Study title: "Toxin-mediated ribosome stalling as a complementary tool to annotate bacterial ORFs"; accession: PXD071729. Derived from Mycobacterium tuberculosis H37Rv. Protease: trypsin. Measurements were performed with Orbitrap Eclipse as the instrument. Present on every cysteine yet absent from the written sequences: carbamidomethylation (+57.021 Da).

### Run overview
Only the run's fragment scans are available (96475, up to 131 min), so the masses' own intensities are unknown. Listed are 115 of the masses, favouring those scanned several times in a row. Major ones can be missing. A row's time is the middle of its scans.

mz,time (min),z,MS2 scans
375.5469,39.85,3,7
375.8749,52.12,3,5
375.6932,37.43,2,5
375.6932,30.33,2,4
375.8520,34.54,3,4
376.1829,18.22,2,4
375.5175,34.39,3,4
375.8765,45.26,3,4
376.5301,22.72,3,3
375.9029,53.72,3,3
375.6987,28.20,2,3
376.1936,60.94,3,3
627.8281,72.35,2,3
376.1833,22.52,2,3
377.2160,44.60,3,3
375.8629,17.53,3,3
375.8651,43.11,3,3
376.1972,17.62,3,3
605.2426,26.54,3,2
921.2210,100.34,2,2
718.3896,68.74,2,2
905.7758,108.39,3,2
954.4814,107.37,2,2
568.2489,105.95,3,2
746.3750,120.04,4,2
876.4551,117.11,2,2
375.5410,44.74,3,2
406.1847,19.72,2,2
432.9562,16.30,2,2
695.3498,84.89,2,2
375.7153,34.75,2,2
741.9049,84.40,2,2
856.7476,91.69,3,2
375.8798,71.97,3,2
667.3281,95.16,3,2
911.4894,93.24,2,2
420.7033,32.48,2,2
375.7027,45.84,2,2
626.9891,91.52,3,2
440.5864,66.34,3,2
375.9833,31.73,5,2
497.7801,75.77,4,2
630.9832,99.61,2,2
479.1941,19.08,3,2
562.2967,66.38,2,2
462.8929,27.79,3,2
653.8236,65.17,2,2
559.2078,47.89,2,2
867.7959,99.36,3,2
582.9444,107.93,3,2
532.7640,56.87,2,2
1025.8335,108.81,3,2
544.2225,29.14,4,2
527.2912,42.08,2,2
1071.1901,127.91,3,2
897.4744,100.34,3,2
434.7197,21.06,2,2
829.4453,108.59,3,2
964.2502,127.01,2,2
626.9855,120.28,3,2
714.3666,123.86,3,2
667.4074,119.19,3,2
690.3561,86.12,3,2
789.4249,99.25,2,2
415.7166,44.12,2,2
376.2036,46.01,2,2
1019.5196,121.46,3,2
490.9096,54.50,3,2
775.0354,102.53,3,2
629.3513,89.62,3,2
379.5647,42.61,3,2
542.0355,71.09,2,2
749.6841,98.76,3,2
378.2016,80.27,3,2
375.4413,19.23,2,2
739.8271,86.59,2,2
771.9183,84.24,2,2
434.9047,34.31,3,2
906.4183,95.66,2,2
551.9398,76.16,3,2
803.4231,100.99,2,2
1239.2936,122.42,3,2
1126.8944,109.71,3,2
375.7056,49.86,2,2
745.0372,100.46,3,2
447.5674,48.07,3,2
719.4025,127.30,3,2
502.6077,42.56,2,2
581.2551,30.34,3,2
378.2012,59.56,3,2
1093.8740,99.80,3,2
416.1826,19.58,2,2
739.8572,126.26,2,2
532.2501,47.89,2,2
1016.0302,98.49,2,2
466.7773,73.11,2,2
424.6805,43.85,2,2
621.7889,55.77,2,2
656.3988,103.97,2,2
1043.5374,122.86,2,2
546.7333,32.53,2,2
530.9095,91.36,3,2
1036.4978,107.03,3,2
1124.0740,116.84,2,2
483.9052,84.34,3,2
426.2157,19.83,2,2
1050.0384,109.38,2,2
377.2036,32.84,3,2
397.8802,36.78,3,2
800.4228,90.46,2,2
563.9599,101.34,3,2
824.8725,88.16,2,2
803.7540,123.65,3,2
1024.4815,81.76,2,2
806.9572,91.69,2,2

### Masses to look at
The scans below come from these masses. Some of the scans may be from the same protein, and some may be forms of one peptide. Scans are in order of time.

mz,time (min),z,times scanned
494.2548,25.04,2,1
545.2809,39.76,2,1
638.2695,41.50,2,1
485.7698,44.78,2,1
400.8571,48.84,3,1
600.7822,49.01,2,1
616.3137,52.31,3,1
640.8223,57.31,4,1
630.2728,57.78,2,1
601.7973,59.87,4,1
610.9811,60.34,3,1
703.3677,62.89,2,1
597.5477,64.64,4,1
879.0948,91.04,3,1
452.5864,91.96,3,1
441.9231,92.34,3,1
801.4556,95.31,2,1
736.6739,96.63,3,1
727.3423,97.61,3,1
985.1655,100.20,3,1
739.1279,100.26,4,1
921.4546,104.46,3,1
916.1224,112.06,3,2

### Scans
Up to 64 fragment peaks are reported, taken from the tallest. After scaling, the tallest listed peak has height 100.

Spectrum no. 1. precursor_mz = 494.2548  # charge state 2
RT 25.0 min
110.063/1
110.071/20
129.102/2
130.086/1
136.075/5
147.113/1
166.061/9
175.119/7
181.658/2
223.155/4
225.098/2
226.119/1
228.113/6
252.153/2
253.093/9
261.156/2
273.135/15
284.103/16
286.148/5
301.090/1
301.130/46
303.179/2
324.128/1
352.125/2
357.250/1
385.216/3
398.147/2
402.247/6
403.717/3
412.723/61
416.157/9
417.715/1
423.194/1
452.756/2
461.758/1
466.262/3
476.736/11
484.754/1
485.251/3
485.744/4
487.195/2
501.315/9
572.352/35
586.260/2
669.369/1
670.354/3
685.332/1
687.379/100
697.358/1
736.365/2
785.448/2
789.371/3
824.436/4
Sequences that fit: {"YHDAVVQR": "99%"}
Protein: Probable fatty acid synthase Fas (Fatty acid synthetase) (fas, P95029)
Interpreted peaks: 687.379 (y6+), 412.723 (y7++), 301.130 (b2+), 572.352 (y5+), 110.071 (imm(H)), 273.135 (a2+), 416.157 (b3+), 501.315 (y4+), 253.093 (HD internal), 175.119 (y1+), 402.247 (y3+), 136.075 (imm(Y)), 286.148 (y2-NH3+), 824.436 (y7+), 485.744 (precursor-NH3++), 385.216 (y3-NH3+), 403.717 (y7-H2O++), 485.251 (precursor-H2O++), 670.354 (y6-NH3+), 487.195 (b4+), 303.179 (y2+), 398.147 (b3-H2O+), 225.098 (HD-CO internal), 586.260 (b5+), 324.128 (HDA internal), 669.369 (y6-H2O+), 685.332 (b6+)

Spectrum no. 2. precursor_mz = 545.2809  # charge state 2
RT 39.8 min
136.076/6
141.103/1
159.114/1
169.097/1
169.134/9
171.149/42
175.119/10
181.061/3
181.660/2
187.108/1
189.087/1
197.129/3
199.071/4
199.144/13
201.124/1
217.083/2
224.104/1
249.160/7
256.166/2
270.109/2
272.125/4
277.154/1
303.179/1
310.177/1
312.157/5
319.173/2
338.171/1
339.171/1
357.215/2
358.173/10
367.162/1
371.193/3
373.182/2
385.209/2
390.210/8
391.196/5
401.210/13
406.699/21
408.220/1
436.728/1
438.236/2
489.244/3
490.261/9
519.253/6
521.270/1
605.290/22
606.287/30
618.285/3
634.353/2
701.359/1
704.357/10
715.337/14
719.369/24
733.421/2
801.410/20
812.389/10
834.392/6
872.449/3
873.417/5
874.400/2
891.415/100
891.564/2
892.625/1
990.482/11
Sequences that fit: {"VVGDLSEAGSR": "99%"}
Protein: Probable fatty acid synthase Fas (Fatty acid synthetase) (fas, P95029)
Interpreted peaks: 891.415 (y9+), 171.149 (a2+), 606.287 (y6+), 719.369 (y7+), 199.144 (b2+), 990.482 (y10+), 175.119 (y1+), 390.210 (y4+), 834.392 (y8+), 519.253 (y5+), 272.125 (VGD internal), 371.193 (b4+), 373.182 (y4-NH3+), 319.173 (y3+), 385.209 (VGDL internal), 256.166 (b3+), 201.124 (LS internal), 701.359 (y7-H2O+)
Likely interfering peptide: ESAPVDVTDR (2+, m/z 544.77): 217.083 (b2+), 391.196 (y3+), 490.261 (y4+), 605.290 (y5+), 704.357 (y6+), 801.410 (y7+), 872.449 (y8+)

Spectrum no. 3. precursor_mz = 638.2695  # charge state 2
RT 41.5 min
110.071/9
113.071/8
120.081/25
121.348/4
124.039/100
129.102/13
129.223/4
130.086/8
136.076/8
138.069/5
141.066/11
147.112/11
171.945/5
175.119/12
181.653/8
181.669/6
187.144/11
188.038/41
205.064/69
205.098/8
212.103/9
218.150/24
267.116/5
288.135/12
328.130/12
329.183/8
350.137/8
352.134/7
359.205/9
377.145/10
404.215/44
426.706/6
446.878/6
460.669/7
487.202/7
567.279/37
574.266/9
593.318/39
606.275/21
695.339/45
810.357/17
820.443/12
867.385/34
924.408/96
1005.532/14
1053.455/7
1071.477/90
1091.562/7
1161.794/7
Sequences that fit: {"GM(ox)FGGDGAYGEAK": "99%"}
Protein: Probable fatty acid synthase Fas (Fatty acid synthetase) (fas, P95029)
Interpreted peaks: 924.408 (y10+), 1071.477 (y11+), 205.064 (b2+), 695.339 (y7+), 404.215 (y4+), 567.279 (y5+), 867.385 (y9+), 120.081 (imm(F)), 218.150 (y2+), 606.275 (precursor-CH4SO++), 129.102 (y1-H2O+), 288.135 (b3-CH4SO+), 141.066 (b2-CH4SO+), 147.112 (y1+), 377.145 (FGGD internal), 136.076 (imm(Y)), 350.137 (YGE internal), 130.086 (y1-NH3+), 205.098 (FG internal), 329.183 (y3-H2O+), 352.134 (b3+)

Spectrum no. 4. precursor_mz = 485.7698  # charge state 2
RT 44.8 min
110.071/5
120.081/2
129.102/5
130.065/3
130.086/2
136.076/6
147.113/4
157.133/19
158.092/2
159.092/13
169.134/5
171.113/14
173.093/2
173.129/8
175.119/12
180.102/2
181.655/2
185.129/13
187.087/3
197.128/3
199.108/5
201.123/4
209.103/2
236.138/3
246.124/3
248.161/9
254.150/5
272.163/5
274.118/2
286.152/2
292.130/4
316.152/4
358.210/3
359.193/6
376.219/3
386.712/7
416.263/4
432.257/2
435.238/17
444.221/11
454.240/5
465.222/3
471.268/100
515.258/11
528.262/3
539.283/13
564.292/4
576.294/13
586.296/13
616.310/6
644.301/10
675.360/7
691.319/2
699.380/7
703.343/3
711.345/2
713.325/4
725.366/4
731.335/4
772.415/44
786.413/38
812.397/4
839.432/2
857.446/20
Sequences that fit: {"IASLDPAQR": "99%"}
Protein: Probable fatty acid synthase Fas (Fatty acid synthetase) (fas, P95029)
Interpreted peaks: 471.268 (y4+), 786.413 (y7+), 857.446 (y8+), 157.133 (a2+), 185.129 (b2+), 586.296 (y5+), 175.119 (y1+), 173.129 (SL-CO internal), 699.380 (y6+), 454.240 (y4-NH3+), 254.150 (b3-H2O+), 272.163 (b3+), 201.123 (SL internal), 316.152 (SLD internal), 236.138 (y4++), 839.432 (y8-H2O+), 158.092 (y1-NH3+), 286.152 (y2-NH3+)

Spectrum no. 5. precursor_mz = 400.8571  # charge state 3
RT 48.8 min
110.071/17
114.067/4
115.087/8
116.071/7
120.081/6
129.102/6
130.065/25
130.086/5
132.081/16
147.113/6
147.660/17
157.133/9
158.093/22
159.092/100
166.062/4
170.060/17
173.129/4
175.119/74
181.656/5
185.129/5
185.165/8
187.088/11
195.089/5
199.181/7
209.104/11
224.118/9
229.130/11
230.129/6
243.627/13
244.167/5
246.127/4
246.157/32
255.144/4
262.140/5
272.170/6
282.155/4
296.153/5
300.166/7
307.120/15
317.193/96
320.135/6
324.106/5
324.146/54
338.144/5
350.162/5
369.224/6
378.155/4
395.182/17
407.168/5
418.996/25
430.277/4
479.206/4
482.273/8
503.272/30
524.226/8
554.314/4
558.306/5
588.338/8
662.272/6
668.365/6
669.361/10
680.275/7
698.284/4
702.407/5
Sequences that fit: {"WHAESSWAAR": "99%"}
Protein: Probable fatty acid synthase Fas (Fatty acid synthetase) (fas, P95029)
Interpreted peaks: 159.092 (imm(W)), 317.193 (y3+), 175.119 (y1+), 324.146 (b2+), 246.157 (y2+), 503.272 (y4+), 158.093 (y1-NH3+), 395.182 (b3+), 110.071 (imm(H)), 243.627 (y4-NH3++), 229.130 (y2-NH3+), 209.104 (HA internal), 524.226 (b4+), 680.275 (b6-H2O+), 300.166 (y3-NH3+), 320.135 (HAE-H2O internal), 338.144 (HAE internal), 296.153 (a2+), 698.284 (b6+)

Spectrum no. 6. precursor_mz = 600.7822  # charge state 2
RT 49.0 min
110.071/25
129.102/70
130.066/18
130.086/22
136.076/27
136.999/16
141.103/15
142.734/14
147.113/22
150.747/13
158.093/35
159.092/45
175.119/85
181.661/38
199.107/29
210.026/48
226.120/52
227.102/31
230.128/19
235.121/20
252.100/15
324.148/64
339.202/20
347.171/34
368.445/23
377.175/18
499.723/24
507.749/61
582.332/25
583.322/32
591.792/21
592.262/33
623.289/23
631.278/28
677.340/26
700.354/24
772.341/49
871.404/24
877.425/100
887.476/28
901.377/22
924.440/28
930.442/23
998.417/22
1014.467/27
Sequences that fit: {"WHAESSWAAR": "90%"}
Protein: Probable fatty acid synthase Fas (Fatty acid synthetase) (fas, P95029)
Interpreted peaks: 877.425 (y8+), 175.119 (y1+), 324.148 (b2+), 507.749 (y9++), 159.092 (imm(W)), 158.093 (y1-NH3+), 592.262 (precursor-NH3++), 1014.467 (y9+), 677.340 (y6+), 110.071 (imm(H)), 377.175 (b3-H2O+)

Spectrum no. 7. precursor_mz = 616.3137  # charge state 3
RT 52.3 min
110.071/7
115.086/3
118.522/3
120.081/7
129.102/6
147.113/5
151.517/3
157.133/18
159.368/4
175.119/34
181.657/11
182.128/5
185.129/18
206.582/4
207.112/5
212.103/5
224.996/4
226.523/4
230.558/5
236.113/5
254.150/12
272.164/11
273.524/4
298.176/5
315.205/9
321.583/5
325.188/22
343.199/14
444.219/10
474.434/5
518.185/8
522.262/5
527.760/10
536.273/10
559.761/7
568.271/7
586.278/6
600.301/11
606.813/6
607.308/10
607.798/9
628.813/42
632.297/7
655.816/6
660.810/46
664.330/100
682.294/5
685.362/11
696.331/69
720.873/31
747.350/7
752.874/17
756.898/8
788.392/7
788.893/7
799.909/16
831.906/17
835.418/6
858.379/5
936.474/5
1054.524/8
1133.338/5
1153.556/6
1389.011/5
Sequences that fit: {"LASAIAGGAPM(ox)YQRPGDR": "99%"}
Protein: Probable fatty acid synthase Fas (Fatty acid synthetase) (fas, P95029)
Interpreted peaks: 664.330 (y13-CH4SO++), 696.331 (y13++), 660.810 (y12++), 628.813 (y12-CH4SO++), 175.119 (y1+), 720.873 (y14-CH4SO++), 325.188 (b4-H2O+), 185.129 (b2+), 157.133 (a2+), 831.906 (y16++), 752.874 (y14++), 799.909 (y16-CH4SO++), 343.199 (b4+), 254.150 (b3-H2O+), 272.164 (b3+), 600.301 (y11-CH4SO++), 444.219 (y4+), 536.273 (y9-CH4SO++), 315.205 (a4+), 788.893 (y15++ isotope), 568.271 (y9++), 632.297 (y11++), 559.761 (y9-NH3++), 788.392 (y15++)

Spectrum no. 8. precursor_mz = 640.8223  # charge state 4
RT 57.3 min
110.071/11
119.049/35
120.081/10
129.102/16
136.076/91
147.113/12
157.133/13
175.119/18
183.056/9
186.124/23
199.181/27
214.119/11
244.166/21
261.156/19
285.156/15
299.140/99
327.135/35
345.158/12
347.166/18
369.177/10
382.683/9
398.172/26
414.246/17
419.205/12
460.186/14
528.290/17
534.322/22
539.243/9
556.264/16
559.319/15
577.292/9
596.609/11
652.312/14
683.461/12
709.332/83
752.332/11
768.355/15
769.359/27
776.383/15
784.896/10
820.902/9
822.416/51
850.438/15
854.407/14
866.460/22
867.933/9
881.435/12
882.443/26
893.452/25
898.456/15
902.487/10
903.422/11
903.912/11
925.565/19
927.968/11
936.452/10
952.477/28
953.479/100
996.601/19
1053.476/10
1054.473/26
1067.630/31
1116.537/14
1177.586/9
Sequences that fit: {"RFDHHAPERPQEASM(ox)LLNPAAR picked at isotope +1": "90%"}
Protein: Probable fatty acid synthase Fas (Fatty acid synthetase) (fas, P95029)
Interpreted peaks: 866.460 (y16-CH4SO++), 347.166 (b5++), 175.119 (y1+), 414.246 (y4+), 528.290 (y5+), 556.264 (b4+), 898.456 (y16++), 419.205 (b3+), 110.071 (imm(H)), 120.081 (imm(F)), 382.683 (b6++)

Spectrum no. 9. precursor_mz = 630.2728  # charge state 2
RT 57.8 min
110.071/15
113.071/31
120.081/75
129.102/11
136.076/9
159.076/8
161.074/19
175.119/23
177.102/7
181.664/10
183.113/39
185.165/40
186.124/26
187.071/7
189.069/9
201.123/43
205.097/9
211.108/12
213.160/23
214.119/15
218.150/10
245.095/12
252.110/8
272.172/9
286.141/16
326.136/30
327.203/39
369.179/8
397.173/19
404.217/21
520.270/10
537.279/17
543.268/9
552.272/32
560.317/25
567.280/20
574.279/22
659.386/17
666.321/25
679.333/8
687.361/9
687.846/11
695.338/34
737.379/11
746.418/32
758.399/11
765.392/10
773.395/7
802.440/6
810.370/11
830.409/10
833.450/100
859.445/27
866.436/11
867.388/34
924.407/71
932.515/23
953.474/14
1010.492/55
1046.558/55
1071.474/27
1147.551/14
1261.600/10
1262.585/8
Relative to scan 3, the neutral mass is about 15.99 Da lighter. Recurring here: that scan's y2+, y4+, y5+, y7+, y9+, y10+ and y11+. Shifted by that mass: that scan's b2+ to 189.069.
Sequences that fit: {"GMFGGDGAYGEAK": "99%"}
Protein: Probable fatty acid synthase Fas (Fatty acid synthetase) (fas, P95029)
Interpreted peaks: 120.081 (imm(F)), 924.407 (y10+), 201.123 (y2-NH3+), 867.388 (y9+), 695.338 (y7+), 1071.474 (y11+), 404.217 (y4+), 567.280 (y5+), 161.074 (a2+), 397.173 (y8-NH3++), 810.370 (y8+), 129.102 (y1-H2O+), 218.150 (y2+), 136.076 (imm(Y)), 189.069 (b2+)
Likely interfering peptide: EVDAVINHGSTVEQAYR (3+, m/z 629.98): 175.119 (y1+), 537.279 (y4+), 666.321 (y5+), 765.392 (y6+), 866.436 (y7+), 953.474 (y8+), 1010.492 (y9+), 1147.551 (y10+), 1261.600 (y11+)

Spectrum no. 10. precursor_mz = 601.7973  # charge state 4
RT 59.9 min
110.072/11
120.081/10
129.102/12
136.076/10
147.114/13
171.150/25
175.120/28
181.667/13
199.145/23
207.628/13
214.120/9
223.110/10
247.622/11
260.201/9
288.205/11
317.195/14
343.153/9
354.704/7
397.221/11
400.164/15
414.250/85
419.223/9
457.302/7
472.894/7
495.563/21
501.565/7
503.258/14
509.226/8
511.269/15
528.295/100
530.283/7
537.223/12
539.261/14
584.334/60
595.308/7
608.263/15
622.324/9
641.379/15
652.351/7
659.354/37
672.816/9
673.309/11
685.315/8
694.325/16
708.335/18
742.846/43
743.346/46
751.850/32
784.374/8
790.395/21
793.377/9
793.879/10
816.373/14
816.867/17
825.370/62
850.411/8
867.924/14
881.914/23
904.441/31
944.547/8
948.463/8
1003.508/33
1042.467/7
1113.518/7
Sequences that fit: {"FDHHAPERPQEASM(ox)LLNPAAR picked at isotope +1": "99%"}
Protein: Probable fatty acid synthase Fas (Fatty acid synthetase) (fas, P95029)
Interpreted peaks: 528.295 (y5+), 414.250 (y4+), 825.370 (b14++), 743.346 (b13-NH3++), 742.846 (b13-H2O++), 751.850 (b13++), 175.120 (y1+), 881.914 (b15++), 708.335 (b12++), 816.867 (b14-NH3++), 400.164 (b3+), 641.379 (y6+), 511.269 (y5-NH3+), 608.263 (b5+), 317.195 (y3+), 816.373 (b14-H2O++), 207.628 (y4++), 537.223 (b4+), 110.072 (imm(H)), 397.221 (y4-NH3+), 120.081 (imm(F)), 672.816 (b11++), 530.283 (y10++), 501.565 (b13+++)

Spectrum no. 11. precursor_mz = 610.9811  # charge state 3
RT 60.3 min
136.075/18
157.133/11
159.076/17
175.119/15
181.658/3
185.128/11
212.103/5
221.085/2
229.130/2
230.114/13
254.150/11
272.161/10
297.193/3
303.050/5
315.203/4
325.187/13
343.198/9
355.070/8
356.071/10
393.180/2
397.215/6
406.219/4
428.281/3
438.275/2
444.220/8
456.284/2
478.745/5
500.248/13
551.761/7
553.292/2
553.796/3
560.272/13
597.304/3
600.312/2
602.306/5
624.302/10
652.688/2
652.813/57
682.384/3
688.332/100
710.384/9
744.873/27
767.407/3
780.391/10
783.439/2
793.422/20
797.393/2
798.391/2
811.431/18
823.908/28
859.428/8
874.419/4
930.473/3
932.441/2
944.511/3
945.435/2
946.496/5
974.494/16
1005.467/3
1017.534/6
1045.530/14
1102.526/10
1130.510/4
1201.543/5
Relative to scan 7, this peptide measures about 16.00 Da lighter. Recurring here: scan 7's b2+, b3+, b4+, y1+ and y4+. Shifted by that mass, divided by the ion's charge: that scan's y9++ to 560.272, y11++ to 624.302, y12++ to 652.813, y13++ to 688.332, y14++ to 744.873.
Sequences that fit: {"LASAIAGGAPMYQRPGDR": "99%"}
Protein: Probable fatty acid synthase Fas (Fatty acid synthetase) (fas, P95029)
Interpreted peaks: 688.332 (y13++), 652.813 (y12++), 823.908 (y16++), 744.873 (y14++), 136.075 (imm(Y)), 159.076 (AS internal), 175.119 (y1+), 325.187 (b4-H2O+), 560.272 (y9++), 230.114 (ASA internal), 185.128 (b2+), 254.150 (b3-H2O+), 157.133 (a2+), 624.302 (y11++), 780.391 (y15++), 272.161 (b3+), 343.198 (b4+), 859.428 (y17++), 444.220 (y4+), 551.761 (y9-NH3++), 212.103 (ASA-H2O internal), 315.203 (a4+), 874.419 (y7-NH3+), 1005.467 (y8-NH3+), 438.275 (b5-H2O+), 456.284 (b5+)
Likely interfering peptide: VREDPLTYAGT (2+, m/z 611.31): 500.248 (b4+), 597.304 (b5+), 710.384 (b6+), 811.431 (b7+), 974.494 (b8+), 1045.530 (b9+)

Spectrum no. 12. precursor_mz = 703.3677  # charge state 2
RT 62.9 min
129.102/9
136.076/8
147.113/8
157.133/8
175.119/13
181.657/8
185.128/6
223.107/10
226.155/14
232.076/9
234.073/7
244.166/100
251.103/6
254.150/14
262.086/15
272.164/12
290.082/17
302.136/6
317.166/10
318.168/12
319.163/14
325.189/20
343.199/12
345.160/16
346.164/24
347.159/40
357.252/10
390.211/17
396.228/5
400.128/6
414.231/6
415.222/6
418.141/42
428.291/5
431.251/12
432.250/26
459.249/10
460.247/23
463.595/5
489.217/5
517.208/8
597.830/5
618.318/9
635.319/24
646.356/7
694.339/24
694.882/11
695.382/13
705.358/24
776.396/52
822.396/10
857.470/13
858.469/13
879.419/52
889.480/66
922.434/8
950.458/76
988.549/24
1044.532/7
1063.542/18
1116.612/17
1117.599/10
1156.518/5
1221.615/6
Against scan 11, this peptide measures about 425.20 Da lighter. Recurring here: scan 11's b2+, b3+, b4+ and y1+.
Sequences that fit: {"LASAIAGGAPMYQR": "99%"}
Protein: Probable fatty acid synthase Fas (Fatty acid synthetase) (fas, P95029)
Interpreted peaks: 244.166 (a3+), 950.458 (y9+), 879.419 (y8+), 694.339 (y5+), 325.189 (b4-H2O+), 1063.542 (y10+), 254.150 (b3-H2O+), 175.119 (y1+), 272.164 (b3+), 343.199 (b4+), 822.396 (y7+), 157.133 (a2+), 136.076 (imm(Y)), 185.128 (b2+), 1221.615 (y12+)

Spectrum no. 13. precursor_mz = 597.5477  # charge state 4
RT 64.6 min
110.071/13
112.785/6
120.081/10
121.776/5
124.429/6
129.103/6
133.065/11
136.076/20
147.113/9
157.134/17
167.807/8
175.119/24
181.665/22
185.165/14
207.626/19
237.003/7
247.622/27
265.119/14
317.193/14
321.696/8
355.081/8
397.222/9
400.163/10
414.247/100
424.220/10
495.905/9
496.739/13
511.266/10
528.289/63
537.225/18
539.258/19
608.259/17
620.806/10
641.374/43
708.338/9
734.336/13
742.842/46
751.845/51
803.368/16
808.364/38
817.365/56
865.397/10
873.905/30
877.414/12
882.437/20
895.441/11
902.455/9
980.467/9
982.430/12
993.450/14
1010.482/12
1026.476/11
Sequences that fit: {"FDHHAPERPQEASMLLNPAAR": "99%"}
Protein: Probable fatty acid synthase Fas (Fatty acid synthetase) (fas, P95029)
Interpreted peaks: 414.247 (y4+), 528.289 (y5+), 817.365 (b14++), 751.845 (b13++), 742.842 (b13-H2O++), 641.374 (y6+), 808.364 (b14-H2O++), 873.905 (b15++), 175.119 (y1+), 207.626 (y4++), 537.225 (b4+), 608.259 (b5+), 317.193 (y3+), 110.071 (imm(H)), 511.266 (y5-NH3+), 400.163 (b3+), 120.081 (imm(F)), 865.397 (b15-NH3++), 708.338 (b12++), 397.222 (y4-NH3+)

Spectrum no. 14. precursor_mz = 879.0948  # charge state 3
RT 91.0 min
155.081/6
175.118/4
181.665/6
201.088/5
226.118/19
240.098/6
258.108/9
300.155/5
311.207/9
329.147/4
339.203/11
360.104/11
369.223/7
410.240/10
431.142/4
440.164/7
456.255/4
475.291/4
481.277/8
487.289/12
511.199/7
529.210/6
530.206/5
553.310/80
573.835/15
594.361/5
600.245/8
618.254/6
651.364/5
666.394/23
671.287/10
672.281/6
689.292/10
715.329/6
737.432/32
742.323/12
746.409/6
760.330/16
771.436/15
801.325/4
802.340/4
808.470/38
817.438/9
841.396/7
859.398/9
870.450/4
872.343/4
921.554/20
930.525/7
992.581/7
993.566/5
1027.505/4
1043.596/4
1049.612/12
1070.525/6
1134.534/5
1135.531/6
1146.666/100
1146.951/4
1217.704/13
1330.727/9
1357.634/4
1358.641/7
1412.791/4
Sequences that fit: {"EQMSAAAAVDEDAEAPGAIAALPSPPR": "99%"}
Protein: Probable fatty acid synthase Fas (Fatty acid synthetase) (fas, P95029)
Interpreted peaks: 1146.666 (y12+), 553.310 (y5+), 808.470 (y8+), 737.432 (y7+), 666.394 (y6+), 921.554 (y9+), 226.118 (APG internal), 760.330 (b8+), 573.835 (y12++), 1217.704 (y13+), 1049.612 (y11+), 742.323 (b8-H2O+), 360.104 (DED internal), 339.203 (PGAI internal), 671.287 (b7-H2O+), 689.292 (b7+), 410.240 (PGAIA internal), 258.108 (b2+), 859.398 (b9+), 600.245 (b6-H2O+), 481.277 (PGAIAA internal), 841.396 (b9-H2O+), 369.223 (y3+), 992.581 (y10+), 618.254 (b6+), 529.210 (b5-H2O+), 240.098 (b2-H2O+), 155.081 (PG internal), 201.088 (AE internal), 175.118 (y1+), 456.255 (y4+), 431.142 (DEDA internal)

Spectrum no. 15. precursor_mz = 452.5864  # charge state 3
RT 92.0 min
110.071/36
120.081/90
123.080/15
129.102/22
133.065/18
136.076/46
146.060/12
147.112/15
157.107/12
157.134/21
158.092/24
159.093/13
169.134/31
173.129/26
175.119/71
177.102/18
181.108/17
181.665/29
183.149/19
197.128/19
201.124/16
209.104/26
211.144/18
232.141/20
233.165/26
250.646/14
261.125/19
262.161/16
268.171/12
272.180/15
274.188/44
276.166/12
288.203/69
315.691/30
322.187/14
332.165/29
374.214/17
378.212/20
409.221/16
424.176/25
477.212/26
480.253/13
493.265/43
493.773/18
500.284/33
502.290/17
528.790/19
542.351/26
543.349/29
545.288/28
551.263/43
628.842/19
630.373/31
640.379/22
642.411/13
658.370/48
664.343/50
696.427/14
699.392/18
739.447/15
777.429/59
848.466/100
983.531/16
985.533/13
Sequences that fit: {"VSLAHALIGW(diox)TR": "90%"}
Protein: Probable fatty acid synthase Fas (Fatty acid synthetase) (fas, P95029)
Interpreted peaks: 848.466 (y7+), 175.119 (y1+), 777.429 (y6+), 664.343 (y5+), 493.265 (y8++), 551.263 (y4+), 110.071 (imm(H)), 477.212 (y3-NH3+), 158.092 (y1-NH3+), 628.842 (y11++), 528.790 (y9++), 409.221 (SLAH internal), 322.187 (LAH internal), 159.093 (imm(W)), 985.533 (y8+), 276.166 (y2+), 157.107 (y1-H2O+)

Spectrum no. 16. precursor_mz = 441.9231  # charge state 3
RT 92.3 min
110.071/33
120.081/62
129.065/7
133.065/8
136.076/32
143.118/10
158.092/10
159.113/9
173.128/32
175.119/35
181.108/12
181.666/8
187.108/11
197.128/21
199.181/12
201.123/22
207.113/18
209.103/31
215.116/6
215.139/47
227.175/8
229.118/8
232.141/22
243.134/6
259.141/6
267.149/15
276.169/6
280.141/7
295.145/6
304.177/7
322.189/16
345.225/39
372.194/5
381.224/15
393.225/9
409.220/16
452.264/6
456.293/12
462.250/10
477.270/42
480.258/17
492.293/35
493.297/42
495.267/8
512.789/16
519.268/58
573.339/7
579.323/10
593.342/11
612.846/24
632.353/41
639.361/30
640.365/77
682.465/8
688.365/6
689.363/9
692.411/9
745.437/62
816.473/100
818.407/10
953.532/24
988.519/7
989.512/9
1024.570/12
Relative to scan 15, the neutral mass is about 31.99 Da lighter. Shared peaks include scan 15's y1+ and y2+. Shifted by that mass: scan 15's y4+ to 519.268, y5+ to 632.353, y6+ to 745.437, y7+ to 816.473, y8+ to 953.532.
Sequences that fit: {"VSLAHALIGWTR": "99%"}
Protein: Probable fatty acid synthase Fas (Fatty acid synthetase) (fas, P95029)
Interpreted peaks: 816.473 (y7+), 745.437 (y6+), 519.268 (y4+), 477.270 (y8++), 632.353 (y5+), 175.119 (y1+), 110.071 (imm(H)), 953.532 (y8+), 612.846 (y11++), 322.189 (LAH internal), 512.789 (y9++), 409.220 (SLAH internal), 1024.570 (y9+), 187.108 (b2+), 579.323 (b6+), 158.092 (y1-NH3+), 462.250 (y3+), 159.113 (a2+), 393.225 (LAHA internal), 692.411 (b7+), 280.141 (AHA internal), 276.169 (y2+), 259.141 (y2-NH3+)

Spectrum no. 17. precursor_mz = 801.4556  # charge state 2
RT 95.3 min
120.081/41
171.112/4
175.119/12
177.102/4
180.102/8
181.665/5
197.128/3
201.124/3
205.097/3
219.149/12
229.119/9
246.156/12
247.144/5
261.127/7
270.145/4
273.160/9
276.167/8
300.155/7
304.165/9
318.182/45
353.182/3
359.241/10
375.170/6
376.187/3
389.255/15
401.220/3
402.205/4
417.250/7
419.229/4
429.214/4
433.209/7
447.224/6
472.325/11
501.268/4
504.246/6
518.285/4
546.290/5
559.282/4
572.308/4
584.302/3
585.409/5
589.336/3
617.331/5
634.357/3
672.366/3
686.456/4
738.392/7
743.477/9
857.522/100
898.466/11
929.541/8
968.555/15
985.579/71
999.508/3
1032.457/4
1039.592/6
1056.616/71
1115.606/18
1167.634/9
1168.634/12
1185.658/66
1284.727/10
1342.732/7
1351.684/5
Sequences that fit: {"LGFVEAQGGGTILLAR": "99%"}
Protein: Probable fatty acid synthase Fas (Fatty acid synthetase) (fas, P95029)
Interpreted peaks: 857.522 (y9+), 1056.616 (y11+), 985.579 (y10+), 1185.658 (y12+), 318.182 (b3+), 120.081 (imm(F)), 968.555 (y10-NH3+), 389.255 (a4+), 246.156 (y2+), 1168.634 (y12-NH3+), 219.149 (FV-CO internal), 175.119 (y1+), 472.325 (y4+), 1284.727 (y13+), 359.241 (y3+), 743.477 (y7+), 304.165 (GFV internal), 229.119 (VE internal), 300.155 (VEA internal), 417.250 (b4+), 433.209 (GFVE internal), 447.224 (FVEA internal), 1039.592 (y11-NH3+), 585.409 (y5+), 546.290 (b5+), 617.331 (b6+), 247.144 (FV internal), 171.112 (b2+), 177.102 (GF-CO internal), 686.456 (y6+), 201.124 (VE-CO internal), 376.187 (FVE internal), 205.097 (GF internal), 634.357 (y13-NH3++), 589.336 (a6+)
Likely interfering peptide: LM(ox)NLGEGDTLLAIAR (2+, m/z 801.93): 261.127 (b2+), 375.170 (b3+), 929.541 (y9+), 1115.606 (y11+), 1342.732 (y13+)

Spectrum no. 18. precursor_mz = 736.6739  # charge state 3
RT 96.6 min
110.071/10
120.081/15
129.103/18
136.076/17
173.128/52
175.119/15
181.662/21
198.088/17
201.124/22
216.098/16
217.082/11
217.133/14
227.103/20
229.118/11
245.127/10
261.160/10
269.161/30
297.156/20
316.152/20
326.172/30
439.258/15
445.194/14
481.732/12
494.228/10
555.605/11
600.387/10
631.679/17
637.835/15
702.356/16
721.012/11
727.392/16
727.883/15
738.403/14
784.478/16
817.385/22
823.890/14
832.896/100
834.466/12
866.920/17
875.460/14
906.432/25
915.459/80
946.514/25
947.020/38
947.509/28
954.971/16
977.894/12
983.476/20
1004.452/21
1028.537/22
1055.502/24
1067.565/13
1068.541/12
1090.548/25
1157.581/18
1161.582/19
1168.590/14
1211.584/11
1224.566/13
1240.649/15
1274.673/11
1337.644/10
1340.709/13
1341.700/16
Sequences that fit: {"SLDCVDDELAGSAHFVW(diox)VR": "85%", "another sequence or form": "15%"}
Protein: Probable fatty acid synthase Fas (Fatty acid synthetase) (fas, P95029)
Interpreted peaks: 173.128 (a2+), 1090.548 (y9+), 201.124 (b2+), 817.385 (y14++), 1004.452 (y17++), 316.152 (b3+), 1161.582 (y10+), 866.920 (y15++), 198.088 (AGS-H2O internal), 216.098 (AGS internal), 702.356 (y12++), 175.119 (y1+), 120.081 (imm(F)), 637.835 (y11++), 738.403 (y5+), 875.460 (y6+), 1274.673 (y11+), 110.071 (imm(H))

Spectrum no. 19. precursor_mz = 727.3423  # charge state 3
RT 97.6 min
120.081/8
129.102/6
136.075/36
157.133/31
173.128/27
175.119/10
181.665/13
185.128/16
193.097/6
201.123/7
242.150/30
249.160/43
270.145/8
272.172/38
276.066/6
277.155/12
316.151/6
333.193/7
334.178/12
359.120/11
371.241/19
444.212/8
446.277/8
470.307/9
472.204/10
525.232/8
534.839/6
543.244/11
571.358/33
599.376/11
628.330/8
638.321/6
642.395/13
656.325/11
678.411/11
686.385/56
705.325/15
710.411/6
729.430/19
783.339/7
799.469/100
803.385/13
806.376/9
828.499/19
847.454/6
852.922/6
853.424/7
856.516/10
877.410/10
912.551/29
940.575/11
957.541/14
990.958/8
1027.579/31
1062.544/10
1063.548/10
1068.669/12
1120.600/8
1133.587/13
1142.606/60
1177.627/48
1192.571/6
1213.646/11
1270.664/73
Sequences that fit: {"SLDCVDDELAGSAHFVW(kyn)VR": "35%", "another sequence or form": "65%"}
Protein: Probable fatty acid synthase Fas (Fatty acid synthetase) (fas, P95029), if the peptide is right
Interpreted peaks: 173.128 (a2+), 803.385 (y14++), 1133.587 (y10+), 175.119 (y1+), 1063.548 (y9+ isotope), 1062.544 (y9+), 120.081 (imm(F)), 201.123 (b2+), 853.424 (y15++ isotope), 852.922 (y15++), 847.454 (y6+), 316.151 (b3+)

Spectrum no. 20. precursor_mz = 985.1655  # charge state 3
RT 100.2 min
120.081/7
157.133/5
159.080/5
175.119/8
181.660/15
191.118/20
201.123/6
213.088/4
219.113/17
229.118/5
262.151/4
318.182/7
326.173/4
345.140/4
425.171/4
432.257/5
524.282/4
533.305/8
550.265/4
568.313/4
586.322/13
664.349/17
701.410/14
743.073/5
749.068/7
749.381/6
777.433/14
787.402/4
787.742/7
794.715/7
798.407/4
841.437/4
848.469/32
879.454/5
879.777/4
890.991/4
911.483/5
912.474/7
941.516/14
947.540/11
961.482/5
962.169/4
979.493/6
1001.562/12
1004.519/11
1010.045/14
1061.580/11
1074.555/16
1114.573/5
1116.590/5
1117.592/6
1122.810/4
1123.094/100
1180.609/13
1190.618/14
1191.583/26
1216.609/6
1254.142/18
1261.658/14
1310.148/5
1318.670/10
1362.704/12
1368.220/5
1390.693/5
Sequences that fit: {"AFVEFDPEHTVIRPVPDSTDWQVIR": "99%"}
Protein: Probable fatty acid synthase Fas (Fatty acid synthetase) (fas, P95029)
Interpreted peaks: 1123.094 (y19++), 191.118 (a2+), 1254.142 (y21++), 219.113 (b2+), 941.516 (y16++), 701.410 (y5+), 1010.045 (y17++), 1180.609 (y20++), 1004.519 (y8+), 1318.670 (y22++), 175.119 (y1+), 120.081 (imm(F)), 318.182 (b3+), 979.493 (precursor-NH3+++), 201.123 (TV internal), 1216.609 (y10+), 1310.148 (y22-NH3++), 1114.573 (y19-NH3++), 229.118 (VE internal), 213.088 (DP internal), 890.991 (y15++)
Likely interfering peptide: TDQKLPDIYIAM(ox)GQTAENVAIMTGISR (3+, m/z 984.83): 262.151 (y2+), 345.140 (b3+), 432.257 (y4+), 533.305 (y5+), 586.322 (b5+), 664.349 (y6+), 777.433 (y7+), 798.407 (b7+), 848.469 (y8+), 911.483 (b8+), 947.540 (y9+), 1061.580 (y10+), 1074.555 (b9+), 1190.618 (y11+), 1261.658 (y12+), 1362.704 (y13+)

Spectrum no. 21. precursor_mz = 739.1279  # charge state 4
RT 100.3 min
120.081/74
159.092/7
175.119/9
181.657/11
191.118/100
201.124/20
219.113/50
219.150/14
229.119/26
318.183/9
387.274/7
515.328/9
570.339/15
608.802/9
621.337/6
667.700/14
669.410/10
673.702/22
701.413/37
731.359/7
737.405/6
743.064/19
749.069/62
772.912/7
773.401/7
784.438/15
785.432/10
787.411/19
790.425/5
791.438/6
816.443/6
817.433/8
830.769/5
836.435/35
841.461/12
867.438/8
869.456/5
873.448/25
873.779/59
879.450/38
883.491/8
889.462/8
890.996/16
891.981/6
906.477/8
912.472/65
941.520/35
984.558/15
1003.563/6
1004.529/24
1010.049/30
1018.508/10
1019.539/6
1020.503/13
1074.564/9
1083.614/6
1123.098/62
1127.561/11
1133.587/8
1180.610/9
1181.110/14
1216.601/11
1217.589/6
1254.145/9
Same neutral mass as scan 20, in a different charge state and at about the same time. Shared peaks include scan 20's y8+, y10+, y15++, y16++, y17++, y19++, y20++ and y21++.
Sequences that fit: {"AFVEFDPEHTVIRPVPDSTDWQVIR": "99%"}
Protein: Probable fatty acid synthase Fas (Fatty acid synthetase) (fas, P95029)
Interpreted peaks: 191.118 (a2+), 120.081 (imm(F)), 912.472 (y23+++), 749.069 (y19+++), 1123.098 (y19++), 219.113 (b2+), 879.450 (y22+++), 701.413 (y5+), 836.435 (y21+++), 941.520 (y16++), 1010.049 (y17++), 229.119 (VE internal), 1004.529 (y8+), 673.702 (y17+++), 201.124 (TV internal), 787.411 (y20+++), 890.996 (y15++), 1181.110 (y20++ isotope), 841.461 (y14++), 1216.601 (y10+), 318.183 (b3+), 515.328 (y4+), 175.119 (y1+), 608.802 (y10++), 1254.145 (y21++), 1180.610 (y20++), 1074.564 (y18++), 387.274 (y3+), 159.092 (imm(W)), 816.443 (y6+), 869.456 (b15++)

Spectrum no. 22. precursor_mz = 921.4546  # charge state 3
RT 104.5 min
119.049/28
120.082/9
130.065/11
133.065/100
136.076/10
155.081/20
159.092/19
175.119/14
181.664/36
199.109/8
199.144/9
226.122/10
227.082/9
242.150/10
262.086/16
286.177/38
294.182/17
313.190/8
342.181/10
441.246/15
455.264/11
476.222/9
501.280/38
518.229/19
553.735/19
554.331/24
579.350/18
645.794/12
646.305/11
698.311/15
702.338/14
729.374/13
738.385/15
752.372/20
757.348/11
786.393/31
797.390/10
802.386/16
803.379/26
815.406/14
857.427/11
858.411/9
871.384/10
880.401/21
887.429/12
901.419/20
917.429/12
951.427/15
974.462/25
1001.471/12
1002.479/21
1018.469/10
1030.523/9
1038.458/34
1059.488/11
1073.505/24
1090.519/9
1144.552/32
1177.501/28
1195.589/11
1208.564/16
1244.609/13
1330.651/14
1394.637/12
Sequences that fit: {"VVGGQIPTGFDPTVWGISADM(ox)AGSIDR": "90%"}
Protein: Probable fatty acid synthase Fas (Fatty acid synthetase) (fas, P95029)
Interpreted peaks: 1038.458 (y10+), 974.462 (y10-CH4SO+), 554.331 (b6+), 159.092 (imm(W)), 1208.564 (y12+), 441.246 (b5+), 951.427 (y9+), 175.119 (y1+), 1330.651 (y13-CH4SO+), 887.429 (y9-CH4SO+), 1394.637 (y13+), 476.222 (y9++), 199.144 (b2+), 120.082 (imm(F)), 313.190 (b4+)
Likely interfering peptide: NMITGAAQM(ox)DGAILVVAATDGPM(ox)PQTR (3+, m/z 921.11): 501.280 (y4+), 802.386 (y7+), 1018.469 (y9+), 1177.501 (b12+)

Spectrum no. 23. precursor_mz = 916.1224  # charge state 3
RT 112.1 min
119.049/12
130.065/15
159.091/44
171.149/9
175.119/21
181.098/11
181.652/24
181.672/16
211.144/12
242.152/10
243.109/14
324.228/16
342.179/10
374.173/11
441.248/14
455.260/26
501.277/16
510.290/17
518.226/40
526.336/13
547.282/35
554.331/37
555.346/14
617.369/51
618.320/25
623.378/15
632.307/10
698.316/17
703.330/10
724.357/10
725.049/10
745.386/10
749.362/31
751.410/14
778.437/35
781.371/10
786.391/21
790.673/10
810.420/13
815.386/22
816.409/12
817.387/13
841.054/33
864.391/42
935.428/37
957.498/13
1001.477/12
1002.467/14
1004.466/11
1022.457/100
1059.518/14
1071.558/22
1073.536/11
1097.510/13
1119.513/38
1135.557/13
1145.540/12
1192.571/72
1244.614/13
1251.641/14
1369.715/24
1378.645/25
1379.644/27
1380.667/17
Against scan 22, this peptide measures about 16.00 Da lighter. Shared peaks include that scan's b5+, b6+ and y1+. Moved by the same mass: that scan's y9+ to 935.428, y10+ to 1022.457, y12+ to 1192.571, y13+ to 1378.645.
Sequences that fit: {"VVGGQIPTGFDPTVWGISADMAGSIDR": "99%"}
Protein: Probable fatty acid synthase Fas (Fatty acid synthetase) (fas, P95029)
Interpreted peaks: 1022.457 (y10+), 1192.571 (y12+), 159.091 (imm(W)), 864.391 (y8+), 518.226 (PTGFD internal), 554.331 (b6+), 935.428 (y9+), 547.282 (y5+), 749.362 (y7+), 1379.644 (y13+ isotope), 618.320 (y6+), 1378.645 (y13+), 1071.558 (b11+), 175.119 (y1+), 441.248 (b5+), 1251.641 (b13-H2O+), 243.109 (GGQ internal), 1135.557 (y11+), 526.336 (a6+), 211.144 (IP internal), 781.371 (y15-NH3++), 242.152 (QI internal), 342.179 (VGGQ internal), 171.149 (a2+)

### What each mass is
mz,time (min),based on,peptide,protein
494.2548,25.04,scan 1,YHDAVVQR,fas
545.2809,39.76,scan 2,VVGDLSEAGSR,fas
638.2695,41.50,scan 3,GM(ox)FGGDGAYGEAK,fas
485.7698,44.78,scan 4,IASLDPAQR,fas
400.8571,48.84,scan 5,WHAESSWAAR,fas
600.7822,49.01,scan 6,WHAESSWAAR,fas
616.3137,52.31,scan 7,LASAIAGGAPM(ox)YQRPGDR,fas
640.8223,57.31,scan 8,RFDHHAPERPQEASM(ox)LLNPAAR picked at isotope +1,fas
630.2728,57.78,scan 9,GMFGGDGAYGEAK,fas
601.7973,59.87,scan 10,FDHHAPERPQEASM(ox)LLNPAAR picked at isotope +1,fas
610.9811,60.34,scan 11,LASAIAGGAPMYQRPGDR,fas
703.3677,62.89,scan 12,LASAIAGGAPMYQR,fas
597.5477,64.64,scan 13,FDHHAPERPQEASMLLNPAAR,fas
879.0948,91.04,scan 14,EQMSAAAAVDEDAEAPGAIAALPSPPR,fas
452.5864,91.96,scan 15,VSLAHALIGW(diox)TR,fas
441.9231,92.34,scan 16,VSLAHALIGWTR,fas
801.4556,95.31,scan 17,LGFVEAQGGGTILLAR,fas
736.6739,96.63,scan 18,SLDCVDDELAGSAHFVW(diox)VR,fas
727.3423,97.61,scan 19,SLDCVDDELAGSAHFVW(kyn)VR (only a guess),"fas, if the peptide is right"
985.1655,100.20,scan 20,AFVEFDPEHTVIRPVPDSTDWQVIR,fas
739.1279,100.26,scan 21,AFVEFDPEHTVIRPVPDSTDWQVIR,fas
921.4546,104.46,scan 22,VVGGQIPTGFDPTVWGISADM(ox)AGSIDR,fas
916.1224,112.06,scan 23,VVGGQIPTGFDPTVWGISADMAGSIDR,fas

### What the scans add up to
- Scans 1, 2, 3, 4, 5, 6, 7, 8, 9, 10, 11, 12, 13, 14, 15, 16, 17, 18, 20, 21, 22 and 23: 15 peptides of Probable fatty acid synthase Fas (Fatty acid synthetase) (fas, P95029). These scans cover residues 2225-2235, 2278-2290, 2300-2321, 2394-2420, 2510-2517, 2559-2583, 2600-2626, 2789-2804, 2940-2958, 2995-3003 and 3021-3060 of its 3069 residues. Scan 19 may belong here too.